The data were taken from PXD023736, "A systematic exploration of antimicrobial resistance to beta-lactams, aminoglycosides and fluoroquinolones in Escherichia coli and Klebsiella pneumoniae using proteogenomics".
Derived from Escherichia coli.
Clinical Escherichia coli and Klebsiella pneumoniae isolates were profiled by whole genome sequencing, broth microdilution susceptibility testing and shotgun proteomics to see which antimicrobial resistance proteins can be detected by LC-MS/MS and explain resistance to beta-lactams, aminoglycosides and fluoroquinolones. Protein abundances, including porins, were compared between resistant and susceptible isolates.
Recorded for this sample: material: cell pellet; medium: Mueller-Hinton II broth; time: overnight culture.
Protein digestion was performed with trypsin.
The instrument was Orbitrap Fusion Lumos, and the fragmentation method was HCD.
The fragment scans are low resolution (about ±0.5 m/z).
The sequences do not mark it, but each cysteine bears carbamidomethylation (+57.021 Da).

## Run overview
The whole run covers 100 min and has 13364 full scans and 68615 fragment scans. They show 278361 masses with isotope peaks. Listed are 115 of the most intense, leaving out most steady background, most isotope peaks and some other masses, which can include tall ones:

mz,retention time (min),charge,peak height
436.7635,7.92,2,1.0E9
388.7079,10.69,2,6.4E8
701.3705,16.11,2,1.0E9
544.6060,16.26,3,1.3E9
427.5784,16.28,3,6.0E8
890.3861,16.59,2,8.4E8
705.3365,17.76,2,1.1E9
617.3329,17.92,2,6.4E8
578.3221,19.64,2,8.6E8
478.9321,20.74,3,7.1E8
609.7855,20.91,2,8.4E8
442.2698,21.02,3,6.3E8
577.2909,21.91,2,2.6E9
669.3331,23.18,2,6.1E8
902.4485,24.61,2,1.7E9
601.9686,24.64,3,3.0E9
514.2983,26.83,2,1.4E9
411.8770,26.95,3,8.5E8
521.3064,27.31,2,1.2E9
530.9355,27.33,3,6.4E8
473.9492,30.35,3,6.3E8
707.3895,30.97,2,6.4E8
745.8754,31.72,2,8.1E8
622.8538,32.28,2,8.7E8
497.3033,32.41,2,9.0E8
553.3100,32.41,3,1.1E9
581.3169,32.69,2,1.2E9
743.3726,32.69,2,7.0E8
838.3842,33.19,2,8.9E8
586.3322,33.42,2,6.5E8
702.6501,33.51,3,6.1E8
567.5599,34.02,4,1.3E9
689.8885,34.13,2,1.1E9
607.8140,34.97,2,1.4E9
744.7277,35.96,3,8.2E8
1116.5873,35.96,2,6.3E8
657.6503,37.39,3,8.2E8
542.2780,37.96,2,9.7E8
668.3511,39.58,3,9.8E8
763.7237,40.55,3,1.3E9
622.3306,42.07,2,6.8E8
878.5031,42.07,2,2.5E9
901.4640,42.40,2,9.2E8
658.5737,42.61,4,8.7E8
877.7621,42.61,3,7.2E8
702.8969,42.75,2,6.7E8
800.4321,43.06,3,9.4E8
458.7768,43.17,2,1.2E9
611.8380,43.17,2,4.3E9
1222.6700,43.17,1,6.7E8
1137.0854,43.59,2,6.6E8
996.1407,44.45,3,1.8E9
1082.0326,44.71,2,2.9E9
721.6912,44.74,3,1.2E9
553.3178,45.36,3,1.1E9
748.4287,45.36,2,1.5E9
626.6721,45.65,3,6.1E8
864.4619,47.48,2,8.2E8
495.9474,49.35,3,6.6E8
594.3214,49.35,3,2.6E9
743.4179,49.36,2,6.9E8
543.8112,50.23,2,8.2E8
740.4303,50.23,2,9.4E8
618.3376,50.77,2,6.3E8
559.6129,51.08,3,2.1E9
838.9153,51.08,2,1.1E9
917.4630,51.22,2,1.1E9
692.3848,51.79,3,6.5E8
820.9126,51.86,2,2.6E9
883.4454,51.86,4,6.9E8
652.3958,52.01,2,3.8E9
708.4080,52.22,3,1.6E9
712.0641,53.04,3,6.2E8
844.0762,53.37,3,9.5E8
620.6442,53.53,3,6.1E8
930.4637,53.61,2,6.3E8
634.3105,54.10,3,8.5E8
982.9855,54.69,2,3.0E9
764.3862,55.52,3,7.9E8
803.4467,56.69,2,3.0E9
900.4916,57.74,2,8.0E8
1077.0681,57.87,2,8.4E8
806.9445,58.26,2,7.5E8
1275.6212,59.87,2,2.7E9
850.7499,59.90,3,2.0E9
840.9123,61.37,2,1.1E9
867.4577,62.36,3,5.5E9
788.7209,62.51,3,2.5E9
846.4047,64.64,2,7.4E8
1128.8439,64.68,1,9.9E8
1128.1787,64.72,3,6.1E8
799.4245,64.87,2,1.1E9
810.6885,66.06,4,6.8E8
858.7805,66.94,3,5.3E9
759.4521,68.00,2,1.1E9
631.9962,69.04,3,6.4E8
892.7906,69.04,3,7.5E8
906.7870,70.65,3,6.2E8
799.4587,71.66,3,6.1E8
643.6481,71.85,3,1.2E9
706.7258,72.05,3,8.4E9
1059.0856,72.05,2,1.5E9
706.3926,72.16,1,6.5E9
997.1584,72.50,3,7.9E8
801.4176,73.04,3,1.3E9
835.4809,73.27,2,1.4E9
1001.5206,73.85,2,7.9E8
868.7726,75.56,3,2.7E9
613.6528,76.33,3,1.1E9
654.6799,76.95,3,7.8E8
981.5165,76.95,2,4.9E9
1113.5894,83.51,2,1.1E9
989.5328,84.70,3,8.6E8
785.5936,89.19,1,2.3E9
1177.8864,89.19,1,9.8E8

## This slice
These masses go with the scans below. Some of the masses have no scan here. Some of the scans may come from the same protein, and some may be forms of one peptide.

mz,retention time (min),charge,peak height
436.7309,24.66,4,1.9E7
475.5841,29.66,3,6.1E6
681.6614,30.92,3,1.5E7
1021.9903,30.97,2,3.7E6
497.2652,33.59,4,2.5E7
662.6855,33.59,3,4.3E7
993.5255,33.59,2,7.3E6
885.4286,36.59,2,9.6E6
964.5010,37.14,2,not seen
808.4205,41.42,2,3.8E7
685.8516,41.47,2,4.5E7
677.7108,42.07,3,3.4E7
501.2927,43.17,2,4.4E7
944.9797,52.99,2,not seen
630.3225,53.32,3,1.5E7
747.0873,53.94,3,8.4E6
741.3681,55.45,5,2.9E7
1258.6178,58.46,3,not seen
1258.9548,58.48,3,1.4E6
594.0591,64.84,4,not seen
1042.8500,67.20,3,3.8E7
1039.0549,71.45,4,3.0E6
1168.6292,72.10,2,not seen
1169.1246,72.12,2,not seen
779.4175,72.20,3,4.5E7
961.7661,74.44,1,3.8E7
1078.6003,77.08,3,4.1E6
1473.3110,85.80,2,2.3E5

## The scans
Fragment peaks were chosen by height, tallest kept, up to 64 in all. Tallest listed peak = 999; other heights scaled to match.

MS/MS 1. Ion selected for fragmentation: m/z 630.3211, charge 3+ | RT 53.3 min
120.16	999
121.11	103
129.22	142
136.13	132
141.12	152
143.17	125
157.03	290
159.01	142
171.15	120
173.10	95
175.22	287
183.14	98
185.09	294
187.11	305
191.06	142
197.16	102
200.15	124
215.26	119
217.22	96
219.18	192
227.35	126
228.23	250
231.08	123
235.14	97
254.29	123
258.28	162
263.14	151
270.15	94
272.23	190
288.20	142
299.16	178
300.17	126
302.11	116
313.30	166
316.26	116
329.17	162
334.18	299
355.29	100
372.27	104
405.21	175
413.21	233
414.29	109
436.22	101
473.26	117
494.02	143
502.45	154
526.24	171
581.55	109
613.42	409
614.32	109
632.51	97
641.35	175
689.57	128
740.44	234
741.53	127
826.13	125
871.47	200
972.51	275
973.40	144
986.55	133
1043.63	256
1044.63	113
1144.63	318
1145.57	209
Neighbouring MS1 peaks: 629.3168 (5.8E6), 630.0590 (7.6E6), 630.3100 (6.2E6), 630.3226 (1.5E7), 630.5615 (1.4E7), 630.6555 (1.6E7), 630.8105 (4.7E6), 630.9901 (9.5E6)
Matched peaks:
413.21  y3
526.24  y4
641.35  y5
740.44  y6
871.47  y7
436.22  y7++
972.51  y8
1043.63  y9
1144.63  y10
187.11  b2
334.18  b3
405.21  b4
120.16  imm F
741.53  y6 M+1
973.40  y8 M+1
1044.63  y9 M+1
1145.57  y10 M+1
Match: ADFALGGITATMVDLHEK, 99%
From: Citrate lyase alpha chain (citF, P75726)

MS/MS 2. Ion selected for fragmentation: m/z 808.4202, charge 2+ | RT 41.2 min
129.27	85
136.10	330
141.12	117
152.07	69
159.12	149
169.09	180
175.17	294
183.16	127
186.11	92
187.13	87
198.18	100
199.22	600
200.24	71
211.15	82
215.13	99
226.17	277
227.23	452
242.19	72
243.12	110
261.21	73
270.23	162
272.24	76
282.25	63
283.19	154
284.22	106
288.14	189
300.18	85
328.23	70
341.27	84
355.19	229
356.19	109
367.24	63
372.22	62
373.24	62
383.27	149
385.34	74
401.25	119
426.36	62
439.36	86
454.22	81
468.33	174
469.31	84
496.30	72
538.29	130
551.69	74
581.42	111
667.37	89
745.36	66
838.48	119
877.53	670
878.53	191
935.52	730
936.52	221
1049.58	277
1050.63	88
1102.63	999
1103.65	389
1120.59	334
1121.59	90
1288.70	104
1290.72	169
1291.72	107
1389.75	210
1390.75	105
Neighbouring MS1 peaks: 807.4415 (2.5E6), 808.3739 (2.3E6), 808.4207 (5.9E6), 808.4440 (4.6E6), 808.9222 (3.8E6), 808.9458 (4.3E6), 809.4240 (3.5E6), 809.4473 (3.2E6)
Matched peaks:
175.17  y1
538.29  y4
667.37  y5
877.53  y7
439.36  y7++
1102.63  y9
1288.70  y11
1389.75  y12
227.23  b2
328.23  b3
385.34  b4
272.24  y2-H2O
373.24  y3-H2O
367.24  b4-H2O
496.30  b5-H2O
199.22  a2
300.18  a3
878.53  y7 M+1
1103.65  y9 M+1
1390.75  y12 M+1
Match: LLTGEPQPIEFTDR, 99%
From: Citrate lyase alpha chain (citF, P75726)

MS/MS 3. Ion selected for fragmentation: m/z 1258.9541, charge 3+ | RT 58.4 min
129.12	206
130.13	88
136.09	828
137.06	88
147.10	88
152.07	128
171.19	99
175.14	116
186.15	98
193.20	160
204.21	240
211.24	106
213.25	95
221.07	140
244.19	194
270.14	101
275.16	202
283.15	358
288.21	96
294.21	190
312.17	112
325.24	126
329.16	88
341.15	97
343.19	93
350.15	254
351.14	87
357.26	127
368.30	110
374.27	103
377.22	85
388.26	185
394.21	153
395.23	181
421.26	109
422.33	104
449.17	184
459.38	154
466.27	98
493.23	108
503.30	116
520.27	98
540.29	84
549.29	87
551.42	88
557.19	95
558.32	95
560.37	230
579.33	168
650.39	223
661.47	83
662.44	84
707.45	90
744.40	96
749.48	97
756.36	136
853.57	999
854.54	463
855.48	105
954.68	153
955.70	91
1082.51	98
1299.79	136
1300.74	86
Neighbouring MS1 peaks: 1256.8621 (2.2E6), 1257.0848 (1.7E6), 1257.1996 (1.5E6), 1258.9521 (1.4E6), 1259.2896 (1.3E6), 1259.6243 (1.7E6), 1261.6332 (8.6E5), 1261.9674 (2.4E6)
Matched peaks:
147.10  y1
204.21  y2
275.16  y3
388.26  y4
459.38  y5
560.37  y6
756.36  y8
853.57  y9
954.68  y10
1299.79  y13
650.39  y13++
221.07  b2
350.15  b3
449.17  b4
661.47  b6
129.12  y1-H2O
186.15  y2-H2O
744.40  b7-H2O
193.20  a2
421.26  a4
520.27  a5
136.09  imm Y
351.14  b3 M+1
854.54  y9 M+1
955.70  y10 M+1
1300.74  y13 M+1
Match: GYEVVLTSGPDKDDLACVNEIAQGCQTPPVTALAGK via the M+1 peak, 85%; or other, 15%
From: Lipopolysaccharide heptosyltransferase 3 (waaQ, A0A9Q6Z629)

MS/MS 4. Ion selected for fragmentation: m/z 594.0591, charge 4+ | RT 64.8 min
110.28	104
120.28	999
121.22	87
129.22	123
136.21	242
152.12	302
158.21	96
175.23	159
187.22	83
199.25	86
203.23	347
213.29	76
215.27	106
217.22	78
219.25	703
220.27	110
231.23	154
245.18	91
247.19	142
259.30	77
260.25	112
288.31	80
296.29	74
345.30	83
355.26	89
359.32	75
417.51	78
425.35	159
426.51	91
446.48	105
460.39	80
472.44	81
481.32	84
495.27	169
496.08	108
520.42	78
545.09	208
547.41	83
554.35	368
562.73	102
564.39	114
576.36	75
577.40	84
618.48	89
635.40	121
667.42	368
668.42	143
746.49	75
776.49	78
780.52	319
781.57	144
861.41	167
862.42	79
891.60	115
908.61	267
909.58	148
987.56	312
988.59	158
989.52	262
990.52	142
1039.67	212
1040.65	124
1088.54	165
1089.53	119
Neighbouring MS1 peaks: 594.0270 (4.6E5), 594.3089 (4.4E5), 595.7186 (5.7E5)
Matched peaks:
175.23  y1
288.31  y2
425.35  y3
213.29  y3++
554.35  y4
667.42  y5
780.52  y6
908.61  y7
1039.67  y8
520.42  y8++
247.19  b2
618.48  b10++
891.60  y7-NH3
219.25  a2
120.28  imm F
136.21  imm Y
668.42  y5 M+1
781.57  y6 M+1
909.58  y7 M+1
1040.65  y8 M+1
Match: FVDEYRAPEQVMQLIEHLR, 99%
From: Hydrogenase maturation factor HypD (hypD, P24192)

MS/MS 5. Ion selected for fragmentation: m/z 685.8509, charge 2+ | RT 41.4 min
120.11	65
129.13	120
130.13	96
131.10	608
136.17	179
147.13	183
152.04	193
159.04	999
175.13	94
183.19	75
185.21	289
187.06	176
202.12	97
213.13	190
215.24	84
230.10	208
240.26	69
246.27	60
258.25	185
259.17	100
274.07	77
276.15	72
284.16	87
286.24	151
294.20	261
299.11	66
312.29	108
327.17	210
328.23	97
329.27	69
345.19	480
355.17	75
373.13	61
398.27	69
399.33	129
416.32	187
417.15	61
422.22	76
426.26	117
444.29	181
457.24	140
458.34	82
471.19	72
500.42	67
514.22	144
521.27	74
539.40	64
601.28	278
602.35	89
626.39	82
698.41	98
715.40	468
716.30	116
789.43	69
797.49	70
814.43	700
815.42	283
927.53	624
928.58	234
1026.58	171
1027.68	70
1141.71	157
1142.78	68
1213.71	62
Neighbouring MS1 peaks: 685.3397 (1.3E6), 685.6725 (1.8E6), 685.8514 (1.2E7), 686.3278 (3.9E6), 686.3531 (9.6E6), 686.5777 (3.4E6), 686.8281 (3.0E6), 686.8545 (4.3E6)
Matched peaks:
147.13  y1
294.20  y2
457.24  y3
514.22  y4
601.28  y5
715.40  y6
814.43  y7
927.53  y8
1026.58  y9
1141.71  y10
159.04  b2
230.10  b3
345.19  b4
444.29  b5
129.13  y1-H2O
276.15  y2-H2O
698.41  y6-NH3
797.49  y7-NH3
213.13  b3-NH3
327.17  b4-H2O
426.26  b5-H2O
539.40  b6-H2O
131.10  a2
202.12  a3
416.32  a5
120.11  imm F
136.17  imm Y
602.35  y5 M+1
716.30  y6 M+1
815.42  y7 M+1
928.58  y8 M+1
1027.68  y9 M+1
1142.78  y10 M+1
Match: SAADVIVNSGYFK, 99%
From: Citrate lyase alpha chain (citF, P75726)

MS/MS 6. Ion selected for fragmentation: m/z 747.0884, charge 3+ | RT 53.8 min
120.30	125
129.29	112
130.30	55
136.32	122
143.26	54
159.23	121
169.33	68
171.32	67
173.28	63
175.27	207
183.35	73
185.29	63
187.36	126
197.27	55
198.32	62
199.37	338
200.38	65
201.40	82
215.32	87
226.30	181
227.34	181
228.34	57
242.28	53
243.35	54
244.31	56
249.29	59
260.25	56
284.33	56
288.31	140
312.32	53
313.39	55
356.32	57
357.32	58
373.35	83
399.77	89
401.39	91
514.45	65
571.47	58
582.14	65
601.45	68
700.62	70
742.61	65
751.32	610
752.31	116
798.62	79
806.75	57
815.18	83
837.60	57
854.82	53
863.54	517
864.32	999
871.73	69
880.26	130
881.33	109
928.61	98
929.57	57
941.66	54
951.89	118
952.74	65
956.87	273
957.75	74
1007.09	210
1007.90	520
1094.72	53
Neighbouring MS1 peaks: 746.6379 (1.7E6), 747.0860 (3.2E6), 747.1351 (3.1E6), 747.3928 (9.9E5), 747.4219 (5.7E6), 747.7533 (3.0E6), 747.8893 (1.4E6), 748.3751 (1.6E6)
Matched peaks:
175.27  y1
373.35  y3
187.36  y3++
798.62  y7
399.77  y7++
751.32  y13++
815.18  y14++
863.54  y15++
956.87  y17++
1007.09  y18++
514.45  b5
356.32  y3-NH3
199.37  a2
120.30  imm F
Match: LLTGEPQPIEFTDRVVAVVR, 90%
From: Citrate lyase alpha chain (citF, P75726)

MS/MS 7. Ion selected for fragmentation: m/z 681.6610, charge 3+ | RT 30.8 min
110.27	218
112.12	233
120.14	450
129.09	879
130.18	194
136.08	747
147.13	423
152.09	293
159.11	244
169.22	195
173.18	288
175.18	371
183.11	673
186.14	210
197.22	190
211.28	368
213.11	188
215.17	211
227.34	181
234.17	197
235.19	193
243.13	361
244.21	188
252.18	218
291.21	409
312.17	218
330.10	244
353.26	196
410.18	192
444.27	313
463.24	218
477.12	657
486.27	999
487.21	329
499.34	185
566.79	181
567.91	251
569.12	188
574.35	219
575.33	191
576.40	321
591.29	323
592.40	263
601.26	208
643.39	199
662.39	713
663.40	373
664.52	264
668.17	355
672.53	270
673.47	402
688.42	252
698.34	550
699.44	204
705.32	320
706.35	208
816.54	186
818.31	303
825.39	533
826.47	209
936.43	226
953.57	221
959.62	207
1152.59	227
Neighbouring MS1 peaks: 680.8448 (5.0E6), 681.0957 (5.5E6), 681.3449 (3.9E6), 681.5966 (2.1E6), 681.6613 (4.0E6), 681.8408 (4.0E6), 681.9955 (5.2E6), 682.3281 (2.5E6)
Matched peaks:
147.13  y1
234.17  y2
291.21  y3
477.12  y4
591.29  y5
662.39  y6
825.39  y7
953.57  y8
463.24  b4
576.40  b5
705.32  b6
353.26  b6++
818.31  b7
410.18  b7++
129.09  y1-H2O
936.43  y8-NH3
601.26  b11-NH3++ or b11-H2O++
136.08  imm Y
159.11  imm W
663.40  y6 M+1
826.47  y7 M+1
Match: NPNHIEISANQYANWGSK, 99%
From: Citrate lyase alpha chain (citF, P75726)

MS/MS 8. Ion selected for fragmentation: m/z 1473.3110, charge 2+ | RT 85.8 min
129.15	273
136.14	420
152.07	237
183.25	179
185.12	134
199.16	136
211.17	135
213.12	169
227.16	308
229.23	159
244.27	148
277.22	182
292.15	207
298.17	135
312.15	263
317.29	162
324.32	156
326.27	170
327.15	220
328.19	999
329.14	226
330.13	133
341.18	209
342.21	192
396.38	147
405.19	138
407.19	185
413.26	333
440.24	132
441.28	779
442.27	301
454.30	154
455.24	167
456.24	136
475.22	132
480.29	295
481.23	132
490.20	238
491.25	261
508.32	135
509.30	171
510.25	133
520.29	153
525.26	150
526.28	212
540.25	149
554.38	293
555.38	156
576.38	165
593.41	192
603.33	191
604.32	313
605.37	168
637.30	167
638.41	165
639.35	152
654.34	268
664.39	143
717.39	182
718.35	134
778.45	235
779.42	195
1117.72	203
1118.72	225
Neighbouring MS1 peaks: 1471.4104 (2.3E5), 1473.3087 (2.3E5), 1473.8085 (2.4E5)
Matched peaks:
317.29  y3
480.29  y4
593.41  y5
664.39  y6
778.45  y7
1117.72  y10
229.23  b2
328.19  b3
441.28  b4
554.38  b5
717.39  b6
129.15  y1-H2O
576.38  y5-NH3
211.17  b2-H2O
413.26  a4
526.28  a5
136.14  imm Y
442.27  b4 M+1
Match: IDVLLYQDTIPILSENPEINALYGIK via the M+1 peak, 85%; or other, 15%
From: Lipopolysaccharide heptosyltransferase 3 (waaQ, A0A9Q6Z629)

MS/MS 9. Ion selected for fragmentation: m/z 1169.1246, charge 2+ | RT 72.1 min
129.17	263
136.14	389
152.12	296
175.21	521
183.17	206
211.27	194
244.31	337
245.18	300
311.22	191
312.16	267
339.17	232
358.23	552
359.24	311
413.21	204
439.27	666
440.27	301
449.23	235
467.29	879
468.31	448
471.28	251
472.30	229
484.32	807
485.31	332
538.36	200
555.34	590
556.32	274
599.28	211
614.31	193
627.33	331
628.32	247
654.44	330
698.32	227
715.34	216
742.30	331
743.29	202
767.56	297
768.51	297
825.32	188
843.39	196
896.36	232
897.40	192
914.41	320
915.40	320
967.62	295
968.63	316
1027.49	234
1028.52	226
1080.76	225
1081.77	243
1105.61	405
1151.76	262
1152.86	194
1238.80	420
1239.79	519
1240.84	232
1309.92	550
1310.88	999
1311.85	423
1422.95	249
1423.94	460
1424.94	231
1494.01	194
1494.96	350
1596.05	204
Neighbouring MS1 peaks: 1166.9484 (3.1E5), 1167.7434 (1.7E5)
Matched peaks:
175.21  y1
484.32  y4
555.34  y5
654.44  y6
767.56  y7
967.62  y9
1080.76  y10
1151.76  y11
1238.80  y12
1309.92  y13
1422.95  y14
1494.01  y15
129.17  b2
467.29  b6
627.33  b7
742.30  b8
843.39  b9
914.41  b10
1027.49  b11
1081.77  b23++
538.36  y5-NH3
312.16  b5-H2O
449.23  b6-H2O
825.32  b9-H2O
896.36  b10-H2O
439.27  a6
599.28  a7
485.31  y4 M+1
556.32  y5 M+1
743.29  b8 M+1
1152.86  y11 M+1
Match: GASGGHCDTAIASALSIIVAPLVR via the M+1 peak, 99%
From: Citrate lyase alpha chain (citF, P75726)

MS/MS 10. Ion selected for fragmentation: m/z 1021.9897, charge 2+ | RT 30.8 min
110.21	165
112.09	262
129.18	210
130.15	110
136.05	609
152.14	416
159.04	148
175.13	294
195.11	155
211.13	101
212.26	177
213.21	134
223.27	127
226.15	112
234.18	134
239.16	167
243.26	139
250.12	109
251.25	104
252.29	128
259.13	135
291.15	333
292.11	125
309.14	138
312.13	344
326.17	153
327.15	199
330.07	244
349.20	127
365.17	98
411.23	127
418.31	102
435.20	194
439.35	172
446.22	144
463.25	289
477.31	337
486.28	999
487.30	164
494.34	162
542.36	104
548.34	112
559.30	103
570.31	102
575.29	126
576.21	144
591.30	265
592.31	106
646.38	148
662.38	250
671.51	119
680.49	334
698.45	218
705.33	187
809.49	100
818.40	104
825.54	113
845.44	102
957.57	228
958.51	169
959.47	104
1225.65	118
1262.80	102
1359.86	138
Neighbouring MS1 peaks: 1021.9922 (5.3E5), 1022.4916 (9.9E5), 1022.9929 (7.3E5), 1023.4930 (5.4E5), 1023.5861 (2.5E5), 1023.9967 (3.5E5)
Same neutral mass as scan 7, at another charge and at about the same time. Shared peaks include scan 7's b6, b7, y2, y3, y4, y5, y6 and y7.
Matched peaks:
234.18  y2
291.15  y3
477.31  y4
591.30  y5
662.38  y6
825.54  y7
1225.65  y11
212.26  b2
326.17  b3
463.25  b4
576.21  b5
705.33  b6
818.40  b7
129.18  y1-H2O
195.11  b2-NH3
309.14  b3-NH3
446.22  b4-NH3
559.30  b5-NH3
435.20  a4
548.34  a5
110.21  imm H
136.05  imm Y
159.04  imm W
592.31  y5 M+1
Match: NPNHIEISANQYANWGSK, 99%
From: Citrate lyase alpha chain (citF, P75726)

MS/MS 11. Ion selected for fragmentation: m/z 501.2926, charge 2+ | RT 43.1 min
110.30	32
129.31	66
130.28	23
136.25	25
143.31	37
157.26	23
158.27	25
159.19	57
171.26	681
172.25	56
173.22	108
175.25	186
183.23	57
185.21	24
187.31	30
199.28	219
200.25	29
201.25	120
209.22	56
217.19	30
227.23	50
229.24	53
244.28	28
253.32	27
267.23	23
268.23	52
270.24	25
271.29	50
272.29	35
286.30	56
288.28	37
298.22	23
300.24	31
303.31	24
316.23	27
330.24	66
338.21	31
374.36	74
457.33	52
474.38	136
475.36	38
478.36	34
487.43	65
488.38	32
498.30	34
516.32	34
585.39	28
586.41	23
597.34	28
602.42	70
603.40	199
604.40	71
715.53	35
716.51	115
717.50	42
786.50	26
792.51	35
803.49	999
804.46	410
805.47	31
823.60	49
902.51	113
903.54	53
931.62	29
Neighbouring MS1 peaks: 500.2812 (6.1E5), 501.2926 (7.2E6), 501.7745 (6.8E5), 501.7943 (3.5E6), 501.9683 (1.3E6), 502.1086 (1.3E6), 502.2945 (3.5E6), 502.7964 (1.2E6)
Matched peaks:
175.25  y1
288.28  y2
474.38  y3
603.40  y4
716.51  y5
803.49  y6
902.51  y7
199.28  b2
286.30  b3
157.26  y1-H2O
158.27  y1-NH3
270.24  y2-H2O
271.29  y2-NH3
457.33  y3-NH3
585.39  y4-H2O
786.50  y6-NH3
268.23  b3-H2O
171.26  a2
159.19  imm W
475.36  y3 M+1
604.40  y4 M+1
717.50  y5 M+1
804.46  y6 M+1
903.54  y7 M+1
Match: VVSIEWLR, 99%
From: Citrate lyase alpha chain (citF, P75726)

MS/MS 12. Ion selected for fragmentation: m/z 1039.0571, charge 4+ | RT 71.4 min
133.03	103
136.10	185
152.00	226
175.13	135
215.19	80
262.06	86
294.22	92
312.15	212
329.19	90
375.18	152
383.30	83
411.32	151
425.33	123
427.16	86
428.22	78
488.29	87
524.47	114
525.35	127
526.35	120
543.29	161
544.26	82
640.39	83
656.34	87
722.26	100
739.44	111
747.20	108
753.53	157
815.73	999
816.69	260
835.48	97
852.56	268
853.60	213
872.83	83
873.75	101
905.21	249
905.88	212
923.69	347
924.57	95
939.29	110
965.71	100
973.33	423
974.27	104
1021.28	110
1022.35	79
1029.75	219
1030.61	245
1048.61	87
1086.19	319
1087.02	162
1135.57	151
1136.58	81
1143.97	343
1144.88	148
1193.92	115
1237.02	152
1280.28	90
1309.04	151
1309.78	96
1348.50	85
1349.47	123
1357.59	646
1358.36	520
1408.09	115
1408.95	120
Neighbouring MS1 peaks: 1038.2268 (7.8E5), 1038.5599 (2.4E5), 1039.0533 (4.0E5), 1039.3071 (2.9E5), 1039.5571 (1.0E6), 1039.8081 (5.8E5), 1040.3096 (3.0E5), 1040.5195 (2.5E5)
Matched peaks:
175.13  y1
375.18  y3
488.29  y4
747.20  y14++
815.73  y15++
923.69  y17++
973.33  y18++
1029.75  y19++
1086.19  y20++
1143.97  y21++
1237.02  y23++
1280.28  y24++
1309.04  y25++
1357.59  y26++
312.15  b3
425.33  b4
524.47  b5
753.53  b7
852.56  b8
965.71  b9
1135.57  y10-NH3
294.22  b3-H2O
835.48  b8-NH3
1048.61  b20++ or b10-H2O
1136.58  y10-NH3 M+1
Match: IPTLVDNVLTCITPGSSVDILVTDHGIAVNPARPELAER, 99%
From: Citrate lyase alpha chain (citF, P75726)

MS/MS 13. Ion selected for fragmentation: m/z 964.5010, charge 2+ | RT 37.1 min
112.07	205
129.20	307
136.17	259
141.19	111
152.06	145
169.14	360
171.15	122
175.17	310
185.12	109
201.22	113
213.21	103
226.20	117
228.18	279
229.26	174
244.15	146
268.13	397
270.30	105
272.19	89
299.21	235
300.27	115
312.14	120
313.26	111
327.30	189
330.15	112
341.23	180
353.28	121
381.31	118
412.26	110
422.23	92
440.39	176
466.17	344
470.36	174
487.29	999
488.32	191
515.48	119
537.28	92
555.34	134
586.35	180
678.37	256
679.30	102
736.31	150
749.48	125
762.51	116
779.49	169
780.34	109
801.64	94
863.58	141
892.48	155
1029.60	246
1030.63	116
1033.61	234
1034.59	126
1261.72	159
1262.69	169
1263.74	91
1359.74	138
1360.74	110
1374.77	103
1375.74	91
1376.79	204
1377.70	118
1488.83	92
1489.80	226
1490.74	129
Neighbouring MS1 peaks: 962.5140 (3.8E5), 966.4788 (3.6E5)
Matched peaks:
175.17  y1
466.17  y3
678.37  y5
779.49  y6
892.48  y7
1029.60  y8
1359.74  y12
1488.83  y13
801.64  y14++
171.15  b2
228.18  b3
327.30  b4
440.39  b5
299.21  a4
412.26  a5
136.17  imm Y
679.30  y5 M+1
780.34  y6 M+1
1030.63  y8 M+1
1360.74  y12 M+1
Match: GLGVIESSGVHLTPDYQR, 99%
From: Hydrogenase maturation factor HypD (hypD, P24192)

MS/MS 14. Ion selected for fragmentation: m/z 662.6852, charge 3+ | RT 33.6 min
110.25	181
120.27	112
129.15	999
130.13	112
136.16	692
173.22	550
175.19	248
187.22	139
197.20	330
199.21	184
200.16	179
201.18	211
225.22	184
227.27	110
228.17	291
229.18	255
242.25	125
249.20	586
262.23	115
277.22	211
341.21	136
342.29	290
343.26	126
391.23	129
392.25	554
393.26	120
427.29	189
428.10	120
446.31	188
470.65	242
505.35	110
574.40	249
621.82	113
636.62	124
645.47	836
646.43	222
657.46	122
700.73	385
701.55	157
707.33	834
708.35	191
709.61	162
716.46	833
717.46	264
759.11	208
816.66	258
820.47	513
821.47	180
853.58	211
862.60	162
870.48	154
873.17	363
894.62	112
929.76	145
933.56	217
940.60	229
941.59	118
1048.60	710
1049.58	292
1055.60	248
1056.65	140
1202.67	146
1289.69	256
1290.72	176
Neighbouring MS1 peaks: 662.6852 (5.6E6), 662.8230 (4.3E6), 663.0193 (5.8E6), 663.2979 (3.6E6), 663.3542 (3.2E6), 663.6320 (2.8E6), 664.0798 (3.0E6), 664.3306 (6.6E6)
Matched peaks:
175.19  y1
446.31  y4
574.40  y5
645.47  y6
716.46  y7
853.58  y8
427.29  y8++
940.60  y9
1055.60  y10
1202.67  y11
1289.69  y12
709.61  y13++
759.11  y14++
816.66  y15++
873.17  y16++
929.76  y17++
242.25  b2
707.33  b13++
228.17  y2-H2O
342.29  y3-NH3
225.22  b2-NH3
110.25  imm H
120.27  imm F
646.43  y6 M+1
717.46  y7 M+1
941.59  y9 M+1
1056.65  y10 M+1
1290.72  y12 M+1
Match: KLLDVQSFDSHAAQSLAR, 99%
From: Citrate lyase alpha chain (citF, P75726)

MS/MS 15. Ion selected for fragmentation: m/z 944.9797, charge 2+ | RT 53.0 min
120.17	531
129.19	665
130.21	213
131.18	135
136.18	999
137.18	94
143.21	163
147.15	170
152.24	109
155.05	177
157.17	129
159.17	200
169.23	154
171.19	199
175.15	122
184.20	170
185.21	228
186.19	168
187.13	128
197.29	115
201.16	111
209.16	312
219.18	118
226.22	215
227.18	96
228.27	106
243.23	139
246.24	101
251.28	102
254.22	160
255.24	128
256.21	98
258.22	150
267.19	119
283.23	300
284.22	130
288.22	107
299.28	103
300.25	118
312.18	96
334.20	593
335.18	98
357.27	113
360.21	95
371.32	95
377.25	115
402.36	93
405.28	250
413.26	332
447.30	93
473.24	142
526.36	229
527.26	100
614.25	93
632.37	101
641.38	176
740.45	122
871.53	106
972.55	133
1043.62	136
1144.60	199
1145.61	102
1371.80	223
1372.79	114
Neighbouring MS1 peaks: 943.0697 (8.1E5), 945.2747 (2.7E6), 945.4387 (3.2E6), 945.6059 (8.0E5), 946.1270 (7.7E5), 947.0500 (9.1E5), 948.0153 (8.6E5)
Same neutral mass as scan 1, at another charge and at about the same time. Shared peaks include scan 1's y3, y4, y5, y6, y7, y8, y9 and y10.
Matched peaks:
147.15  y1
413.26  y3
526.36  y4
641.38  y5
740.45  y6
871.53  y7
972.55  y8
1043.62  y9
1144.60  y10
1371.80  y13
187.13  b2
334.20  b3
405.28  b4
632.37  b7
129.19  y1-H2O
258.22  y2-H2O
614.25  b7-H2O
159.17  a2
377.25  a4
120.17  imm F
527.26  y4 M+1
1145.61  y10 M+1
1372.79  y13 M+1
Match: ADFALGGITATMVDLHEK, 99%
From: Citrate lyase alpha chain (citF, P75726)

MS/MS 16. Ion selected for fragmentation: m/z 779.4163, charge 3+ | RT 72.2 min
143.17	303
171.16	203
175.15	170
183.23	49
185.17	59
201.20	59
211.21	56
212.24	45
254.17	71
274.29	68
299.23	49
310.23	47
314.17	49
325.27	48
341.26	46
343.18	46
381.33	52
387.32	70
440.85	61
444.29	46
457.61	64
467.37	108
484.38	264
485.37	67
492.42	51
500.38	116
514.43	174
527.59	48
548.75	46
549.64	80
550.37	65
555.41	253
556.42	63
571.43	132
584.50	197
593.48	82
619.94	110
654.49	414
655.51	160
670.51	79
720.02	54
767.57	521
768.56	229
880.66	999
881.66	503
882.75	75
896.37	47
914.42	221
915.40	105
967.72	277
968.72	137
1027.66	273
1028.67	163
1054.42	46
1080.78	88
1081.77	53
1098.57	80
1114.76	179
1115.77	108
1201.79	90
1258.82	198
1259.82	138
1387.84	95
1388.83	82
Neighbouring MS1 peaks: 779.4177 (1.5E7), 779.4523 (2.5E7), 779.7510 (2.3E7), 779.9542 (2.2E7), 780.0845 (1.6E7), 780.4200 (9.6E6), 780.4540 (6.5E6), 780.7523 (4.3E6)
Matched peaks:
175.15  y1
274.29  y2
387.32  y3
484.38  y4
555.41  y5
654.49  y6
767.57  y7
880.66  y8
440.85  y8++
967.72  y9
1080.78  y10
314.17  b7++
914.42  b10
514.43  b11++
1098.57  b12
549.64  b12++
593.48  b13++
896.37  b10-H2O
584.50  b13-H2O++
720.02  b16-H2O++
467.37  y4-NH3 or b6
619.94  y12++ or b14-H2O++
485.37  y4 M+1
556.42  y5 M+1
768.56  y7 M+1
881.66  y8 M+1
915.40  b10 M+1
968.72  y9 M+1
Match: GASGGHCDTAIASALSIIVAPLVR, 99%
From: Citrate lyase alpha chain (citF, P75726)

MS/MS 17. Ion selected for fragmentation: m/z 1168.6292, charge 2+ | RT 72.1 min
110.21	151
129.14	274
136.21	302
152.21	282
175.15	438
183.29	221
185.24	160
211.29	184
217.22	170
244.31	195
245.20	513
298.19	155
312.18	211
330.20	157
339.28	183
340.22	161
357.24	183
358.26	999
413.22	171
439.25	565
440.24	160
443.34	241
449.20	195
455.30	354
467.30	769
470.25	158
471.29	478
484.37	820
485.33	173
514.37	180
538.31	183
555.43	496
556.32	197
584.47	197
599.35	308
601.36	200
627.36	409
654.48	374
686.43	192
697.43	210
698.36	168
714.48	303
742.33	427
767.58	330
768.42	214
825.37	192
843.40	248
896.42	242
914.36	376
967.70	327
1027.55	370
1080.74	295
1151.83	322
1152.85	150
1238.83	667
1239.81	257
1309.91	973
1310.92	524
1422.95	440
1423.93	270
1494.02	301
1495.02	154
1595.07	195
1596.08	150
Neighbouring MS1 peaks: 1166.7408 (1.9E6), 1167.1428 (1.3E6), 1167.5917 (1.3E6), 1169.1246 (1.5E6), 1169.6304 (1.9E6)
The same neutral mass as scan 16, at another charge and at about the same time. Shared peaks include scan 16's b10, y1, y4, y5, y6, y7, y9 and y10.
Matched peaks:
175.15  y1
484.37  y4
555.43  y5
654.48  y6
767.58  y7
967.70  y9
1080.74  y10
1151.83  y11
1238.83  y12
1309.91  y13
1422.95  y14
1494.02  y15
1595.07  y16
129.14  b2
330.20  b5
467.30  b6
627.36  b7
742.33  b8
843.40  b9
914.36  b10
1027.55  b11
538.31  y5-NH3
312.18  b5-H2O
449.20  b6-H2O
825.37  b9-H2O
896.42  b10-H2O
245.20  a4
439.25  a6
599.35  a7
110.21  imm H
485.33  y4 M+1
556.32  y5 M+1
768.42  y7 M+1
1152.85  y11 M+1
1239.81  y12 M+1
1310.92  y13 M+1
1423.93  y14 M+1
1495.02  y15 M+1
1596.08  y16 M+1
Match: GASGGHCDTAIASALSIIVAPLVR, 99%
From: Citrate lyase alpha chain (citF, P75726)

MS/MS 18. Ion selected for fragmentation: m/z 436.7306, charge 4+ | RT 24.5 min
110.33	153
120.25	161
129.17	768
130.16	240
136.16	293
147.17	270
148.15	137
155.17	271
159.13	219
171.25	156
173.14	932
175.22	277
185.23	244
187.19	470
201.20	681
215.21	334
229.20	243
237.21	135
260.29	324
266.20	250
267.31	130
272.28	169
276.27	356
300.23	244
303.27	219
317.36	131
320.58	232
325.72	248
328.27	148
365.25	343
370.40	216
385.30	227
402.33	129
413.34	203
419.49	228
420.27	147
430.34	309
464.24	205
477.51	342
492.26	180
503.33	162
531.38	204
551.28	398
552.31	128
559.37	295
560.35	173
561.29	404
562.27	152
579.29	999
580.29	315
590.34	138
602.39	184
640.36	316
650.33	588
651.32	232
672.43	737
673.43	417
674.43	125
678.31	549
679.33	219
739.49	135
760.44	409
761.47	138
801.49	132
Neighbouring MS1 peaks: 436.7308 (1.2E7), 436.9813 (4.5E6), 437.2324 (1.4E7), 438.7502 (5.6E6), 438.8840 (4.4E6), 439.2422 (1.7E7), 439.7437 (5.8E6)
Matched peaks:
276.27  y2
503.33  y4
640.36  y5
739.49  y6
370.40  y6++
477.51  y8++
492.26  b4
579.29  b5
678.31  b6
561.29  b5-H2O
136.16  imm Y
562.27  b5-H2O M+1
580.29  b5 M+1
679.33  b6 M+1
Match: YRDGSVIDVVHQVKE, 99%
From: Citrate lyase alpha chain (citF, P75726)

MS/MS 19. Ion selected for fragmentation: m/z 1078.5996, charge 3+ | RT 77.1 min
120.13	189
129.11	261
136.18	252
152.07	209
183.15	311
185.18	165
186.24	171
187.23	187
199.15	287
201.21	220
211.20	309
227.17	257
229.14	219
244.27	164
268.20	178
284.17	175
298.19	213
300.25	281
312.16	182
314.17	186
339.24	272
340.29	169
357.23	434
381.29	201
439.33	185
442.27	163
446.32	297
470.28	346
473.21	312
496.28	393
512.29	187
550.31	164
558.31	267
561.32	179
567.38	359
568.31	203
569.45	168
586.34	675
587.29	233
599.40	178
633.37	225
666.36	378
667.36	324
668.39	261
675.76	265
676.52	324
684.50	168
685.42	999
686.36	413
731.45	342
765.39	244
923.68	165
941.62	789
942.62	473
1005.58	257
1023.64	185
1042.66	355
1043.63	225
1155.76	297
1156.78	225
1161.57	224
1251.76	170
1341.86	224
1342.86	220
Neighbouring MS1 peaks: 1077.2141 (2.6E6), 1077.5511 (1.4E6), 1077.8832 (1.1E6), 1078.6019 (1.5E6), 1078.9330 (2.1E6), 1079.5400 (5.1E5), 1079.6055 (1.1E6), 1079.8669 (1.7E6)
Matched peaks:
446.32  y4
561.32  y5
731.45  y7
941.62  y9
1042.66  y10
1155.76  y11
1341.86  y13
473.21  b4
586.34  b5
685.42  b6
1023.64  b9
512.29  b9++
1251.76  b12
129.11  y1-H2O
923.68  y9-H2O
1005.58  b9-H2O
558.31  a5
120.13  imm F
587.29  b5 M+1
686.36  b6 M+1
1043.63  y10 M+1
1156.78  y11 M+1
1342.86  y13 M+1
Match: SFTHLVPLQGGNVVESNLSVLTPLGLDSLVK, 90%
From: Lipopolysaccharide heptosyltransferase 3 (waaQ, A0A9Q6Z629)

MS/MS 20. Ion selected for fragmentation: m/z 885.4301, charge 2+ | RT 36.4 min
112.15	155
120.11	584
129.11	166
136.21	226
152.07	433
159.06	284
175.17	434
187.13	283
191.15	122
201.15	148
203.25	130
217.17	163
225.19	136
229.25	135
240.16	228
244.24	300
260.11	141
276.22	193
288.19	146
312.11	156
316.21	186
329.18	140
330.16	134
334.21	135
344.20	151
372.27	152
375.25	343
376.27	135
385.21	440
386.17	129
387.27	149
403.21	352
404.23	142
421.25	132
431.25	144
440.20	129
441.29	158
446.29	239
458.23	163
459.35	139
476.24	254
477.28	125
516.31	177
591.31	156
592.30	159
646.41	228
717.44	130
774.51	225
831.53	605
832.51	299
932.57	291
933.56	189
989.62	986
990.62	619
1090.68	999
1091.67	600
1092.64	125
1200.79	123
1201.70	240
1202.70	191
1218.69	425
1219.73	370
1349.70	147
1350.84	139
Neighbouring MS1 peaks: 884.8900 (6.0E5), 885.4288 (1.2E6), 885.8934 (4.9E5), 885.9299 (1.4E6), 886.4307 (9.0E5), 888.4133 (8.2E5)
Matched peaks:
175.17  y1
276.22  y2
375.25  y3
446.29  y4
646.41  y6
717.44  y7
774.51  y8
831.53  y9
932.57  y10
989.62  y11
1090.68  y12
1218.69  y13
1349.70  y14
187.13  b2
334.21  b3
421.25  b4
1201.70  y13-NH3
316.21  b3-H2O
403.21  b4-H2O
159.06  a2
120.11  imm F
832.51  y9 M+1
933.56  y10 M+1
990.62  y11 M+1
1091.67  y12 M+1
1202.70  y13-NH3 M+1
1219.73  y13 M+1
1350.84  y14 M+1
Match: EGFSMQTGTGGASLAVTR, 99%
From: Citrate lyase alpha chain (citF, P75726)

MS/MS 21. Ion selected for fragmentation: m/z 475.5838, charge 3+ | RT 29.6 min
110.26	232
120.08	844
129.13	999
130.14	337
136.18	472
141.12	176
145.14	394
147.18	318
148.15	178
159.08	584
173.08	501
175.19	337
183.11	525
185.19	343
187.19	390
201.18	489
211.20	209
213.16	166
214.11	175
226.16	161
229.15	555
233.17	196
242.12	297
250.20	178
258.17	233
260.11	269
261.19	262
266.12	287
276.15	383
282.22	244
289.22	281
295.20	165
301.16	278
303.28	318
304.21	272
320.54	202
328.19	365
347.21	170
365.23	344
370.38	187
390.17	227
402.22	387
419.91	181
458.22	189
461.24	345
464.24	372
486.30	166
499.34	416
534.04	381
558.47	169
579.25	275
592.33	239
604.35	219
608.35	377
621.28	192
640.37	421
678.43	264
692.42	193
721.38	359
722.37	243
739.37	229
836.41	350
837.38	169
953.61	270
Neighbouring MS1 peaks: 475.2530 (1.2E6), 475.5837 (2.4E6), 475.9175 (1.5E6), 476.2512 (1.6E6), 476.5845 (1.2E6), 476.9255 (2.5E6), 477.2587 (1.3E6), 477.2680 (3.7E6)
Relative to scan 18, this peptide measures about 319.16 Da lighter. The peaks in common include that scan's y2, y5, y6 and y6++. Moved by the same mass: that scan's b4 to 173.08 (b2 here), b5 to 260.11 (b3 here).
Matched peaks:
276.15  y2
640.37  y5
739.37  y6
370.38  y6++
419.91  y7++
953.61  y8
534.04  y9++
173.08  b2
260.11  b3
258.17  y2-H2O
486.30  y4-NH3
242.12  b3-H2O
145.14  a2
110.26  imm H
Match: DGSVIDVVHQVKE, 99%
From: Citrate lyase alpha chain (citF, P75726)

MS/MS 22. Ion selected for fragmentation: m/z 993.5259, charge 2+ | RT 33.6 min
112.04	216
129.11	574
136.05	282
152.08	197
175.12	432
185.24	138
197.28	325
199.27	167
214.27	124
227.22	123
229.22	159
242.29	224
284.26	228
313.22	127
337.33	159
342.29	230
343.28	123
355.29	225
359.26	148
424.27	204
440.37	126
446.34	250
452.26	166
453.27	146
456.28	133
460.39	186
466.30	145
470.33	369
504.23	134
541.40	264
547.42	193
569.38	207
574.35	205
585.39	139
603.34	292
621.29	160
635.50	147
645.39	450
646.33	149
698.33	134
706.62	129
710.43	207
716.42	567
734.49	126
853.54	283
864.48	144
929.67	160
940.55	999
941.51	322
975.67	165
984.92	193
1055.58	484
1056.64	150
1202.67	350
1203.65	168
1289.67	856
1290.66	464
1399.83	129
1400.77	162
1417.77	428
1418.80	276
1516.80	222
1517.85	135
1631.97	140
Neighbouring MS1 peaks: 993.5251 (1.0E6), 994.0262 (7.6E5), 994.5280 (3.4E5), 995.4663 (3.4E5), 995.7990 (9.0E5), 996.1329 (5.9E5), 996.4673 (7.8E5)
Same neutral mass as scan 14, in a different charge state and at about the same time. The peaks in common include that scan's y6, y7, y8, y9, y10, y11, y12 and y17++.
Matched peaks:
175.12  y1
359.26  y3
446.34  y4
574.35  y5
645.39  y6
716.42  y7
853.54  y8
940.55  y9
1055.58  y10
1202.67  y11
1289.67  y12
1417.77  y13
1516.80  y14
1631.97  y15
929.67  y17++
242.29  b2
355.29  b3
470.33  b4
569.38  b5
229.22  y2-NH3
342.29  y3-NH3
1400.77  y13-NH3
337.33  b3-H2O
452.26  b4-H2O
214.27  a2
541.40  a5
646.33  y6 M+1
941.51  y9 M+1
1056.64  y10 M+1
1203.65  y11 M+1
1290.66  y12 M+1
1418.80  y13 M+1
1517.85  y14 M+1
Match: KLLDVQSFDSHAAQSLAR, 99%
From: Citrate lyase alpha chain (citF, P75726)

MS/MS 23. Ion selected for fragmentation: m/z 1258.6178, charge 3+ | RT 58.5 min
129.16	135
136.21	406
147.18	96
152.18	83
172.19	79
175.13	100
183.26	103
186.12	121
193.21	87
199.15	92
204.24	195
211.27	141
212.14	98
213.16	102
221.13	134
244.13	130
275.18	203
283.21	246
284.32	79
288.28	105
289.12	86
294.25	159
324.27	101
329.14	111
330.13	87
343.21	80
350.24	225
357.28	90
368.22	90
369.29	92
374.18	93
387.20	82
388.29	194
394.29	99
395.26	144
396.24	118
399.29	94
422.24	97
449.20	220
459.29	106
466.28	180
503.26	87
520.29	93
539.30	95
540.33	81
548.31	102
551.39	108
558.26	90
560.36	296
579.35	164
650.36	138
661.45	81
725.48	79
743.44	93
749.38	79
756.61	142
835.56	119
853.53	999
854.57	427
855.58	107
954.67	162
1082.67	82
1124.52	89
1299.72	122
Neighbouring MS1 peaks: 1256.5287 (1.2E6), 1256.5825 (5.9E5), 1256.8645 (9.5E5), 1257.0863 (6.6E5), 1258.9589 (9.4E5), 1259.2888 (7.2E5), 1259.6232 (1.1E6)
Matched peaks:
147.18  y1
204.24  y2
275.18  y3
388.29  y4
459.29  y5
560.36  y6
756.61  y8
853.53  y9
954.67  y10
1082.67  y11
1299.72  y13
650.36  y13++
221.13  b2
350.24  b3
449.20  b4
548.31  b5
661.45  b6
129.16  y1-H2O
186.12  y2-H2O
835.56  y9-H2O
193.21  a2
520.29  a5
136.21  imm Y
854.57  y9 M+1
Match: GYEVVLTSGPDKDDLACVNEIAQGCQTPPVTALAGK, 90%
From: Lipopolysaccharide heptosyltransferase 3 (waaQ, A0A9Q6Z629)

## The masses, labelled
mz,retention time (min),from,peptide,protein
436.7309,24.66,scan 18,YRDGSVIDVVHQVKE,citF
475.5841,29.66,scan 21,DGSVIDVVHQVKE,citF
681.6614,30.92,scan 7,NPNHIEISANQYANWGSK,citF
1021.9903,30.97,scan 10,NPNHIEISANQYANWGSK,citF
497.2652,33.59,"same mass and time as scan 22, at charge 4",KLLDVQSFDSHAAQSLAR,citF
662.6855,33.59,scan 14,KLLDVQSFDSHAAQSLAR,citF
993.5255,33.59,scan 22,KLLDVQSFDSHAAQSLAR,citF
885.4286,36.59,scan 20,EGFSMQTGTGGASLAVTR,citF
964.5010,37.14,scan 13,GLGVIESSGVHLTPDYQR,hypD
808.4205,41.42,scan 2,LLTGEPQPIEFTDR,citF
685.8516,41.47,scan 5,SAADVIVNSGYFK,citF
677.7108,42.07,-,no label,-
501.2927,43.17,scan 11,VVSIEWLR,citF
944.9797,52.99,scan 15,ADFALGGITATMVDLHEK,citF
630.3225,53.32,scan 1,ADFALGGITATMVDLHEK,citF
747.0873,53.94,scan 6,LLTGEPQPIEFTDRVVAVVR,citF
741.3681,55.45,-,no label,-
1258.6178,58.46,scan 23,GYEVVLTSGPDKDDLACVNEIAQGCQTPPVTALAGK,waaQ
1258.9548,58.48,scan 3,GYEVVLTSGPDKDDLACVNEIAQGCQTPPVTALAGK via the M+1 peak,waaQ
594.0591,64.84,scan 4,FVDEYRAPEQVMQLIEHLR,hypD
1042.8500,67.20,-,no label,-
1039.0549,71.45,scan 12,IPTLVDNVLTCITPGSSVDILVTDHGIAVNPARPELAER,citF
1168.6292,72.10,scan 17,GASGGHCDTAIASALSIIVAPLVR,citF
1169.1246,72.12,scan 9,GASGGHCDTAIASALSIIVAPLVR via the M+1 peak,citF
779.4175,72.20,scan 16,GASGGHCDTAIASALSIIVAPLVR,citF
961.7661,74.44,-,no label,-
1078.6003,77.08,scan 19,SFTHLVPLQGGNVVESNLSVLTPLGLDSLVK,waaQ
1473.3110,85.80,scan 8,IDVLLYQDTIPILSENPEINALYGIK via the M+1 peak,waaQ

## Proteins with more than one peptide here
- Scans 1, 2, 5, 6, 7, 9, 10, 11, 12, 14, 15, 16, 17, 18, 20, 21 and 22: 12 peptides of Citrate lyase alpha chain (citF, P75726). These scans cover residues 257-287, 300-317, 322-357, 392-415, 418-456, 464-471 and 476-510 of its 510 residues.
- Scans 3, 8, 19 and 23: 3 peptides of Lipopolysaccharide heptosyltransferase 3 (waaQ, A0A9Q6Z629). These scans cover residues 38-63, 128-158 and 215-250 of its 352 residues.
- Scans 4 and 13: 2 peptides of Hydrogenase maturation factor HypD (hypD, P24192). These scans cover residues 3-21 and 284-301 of its 373 residues.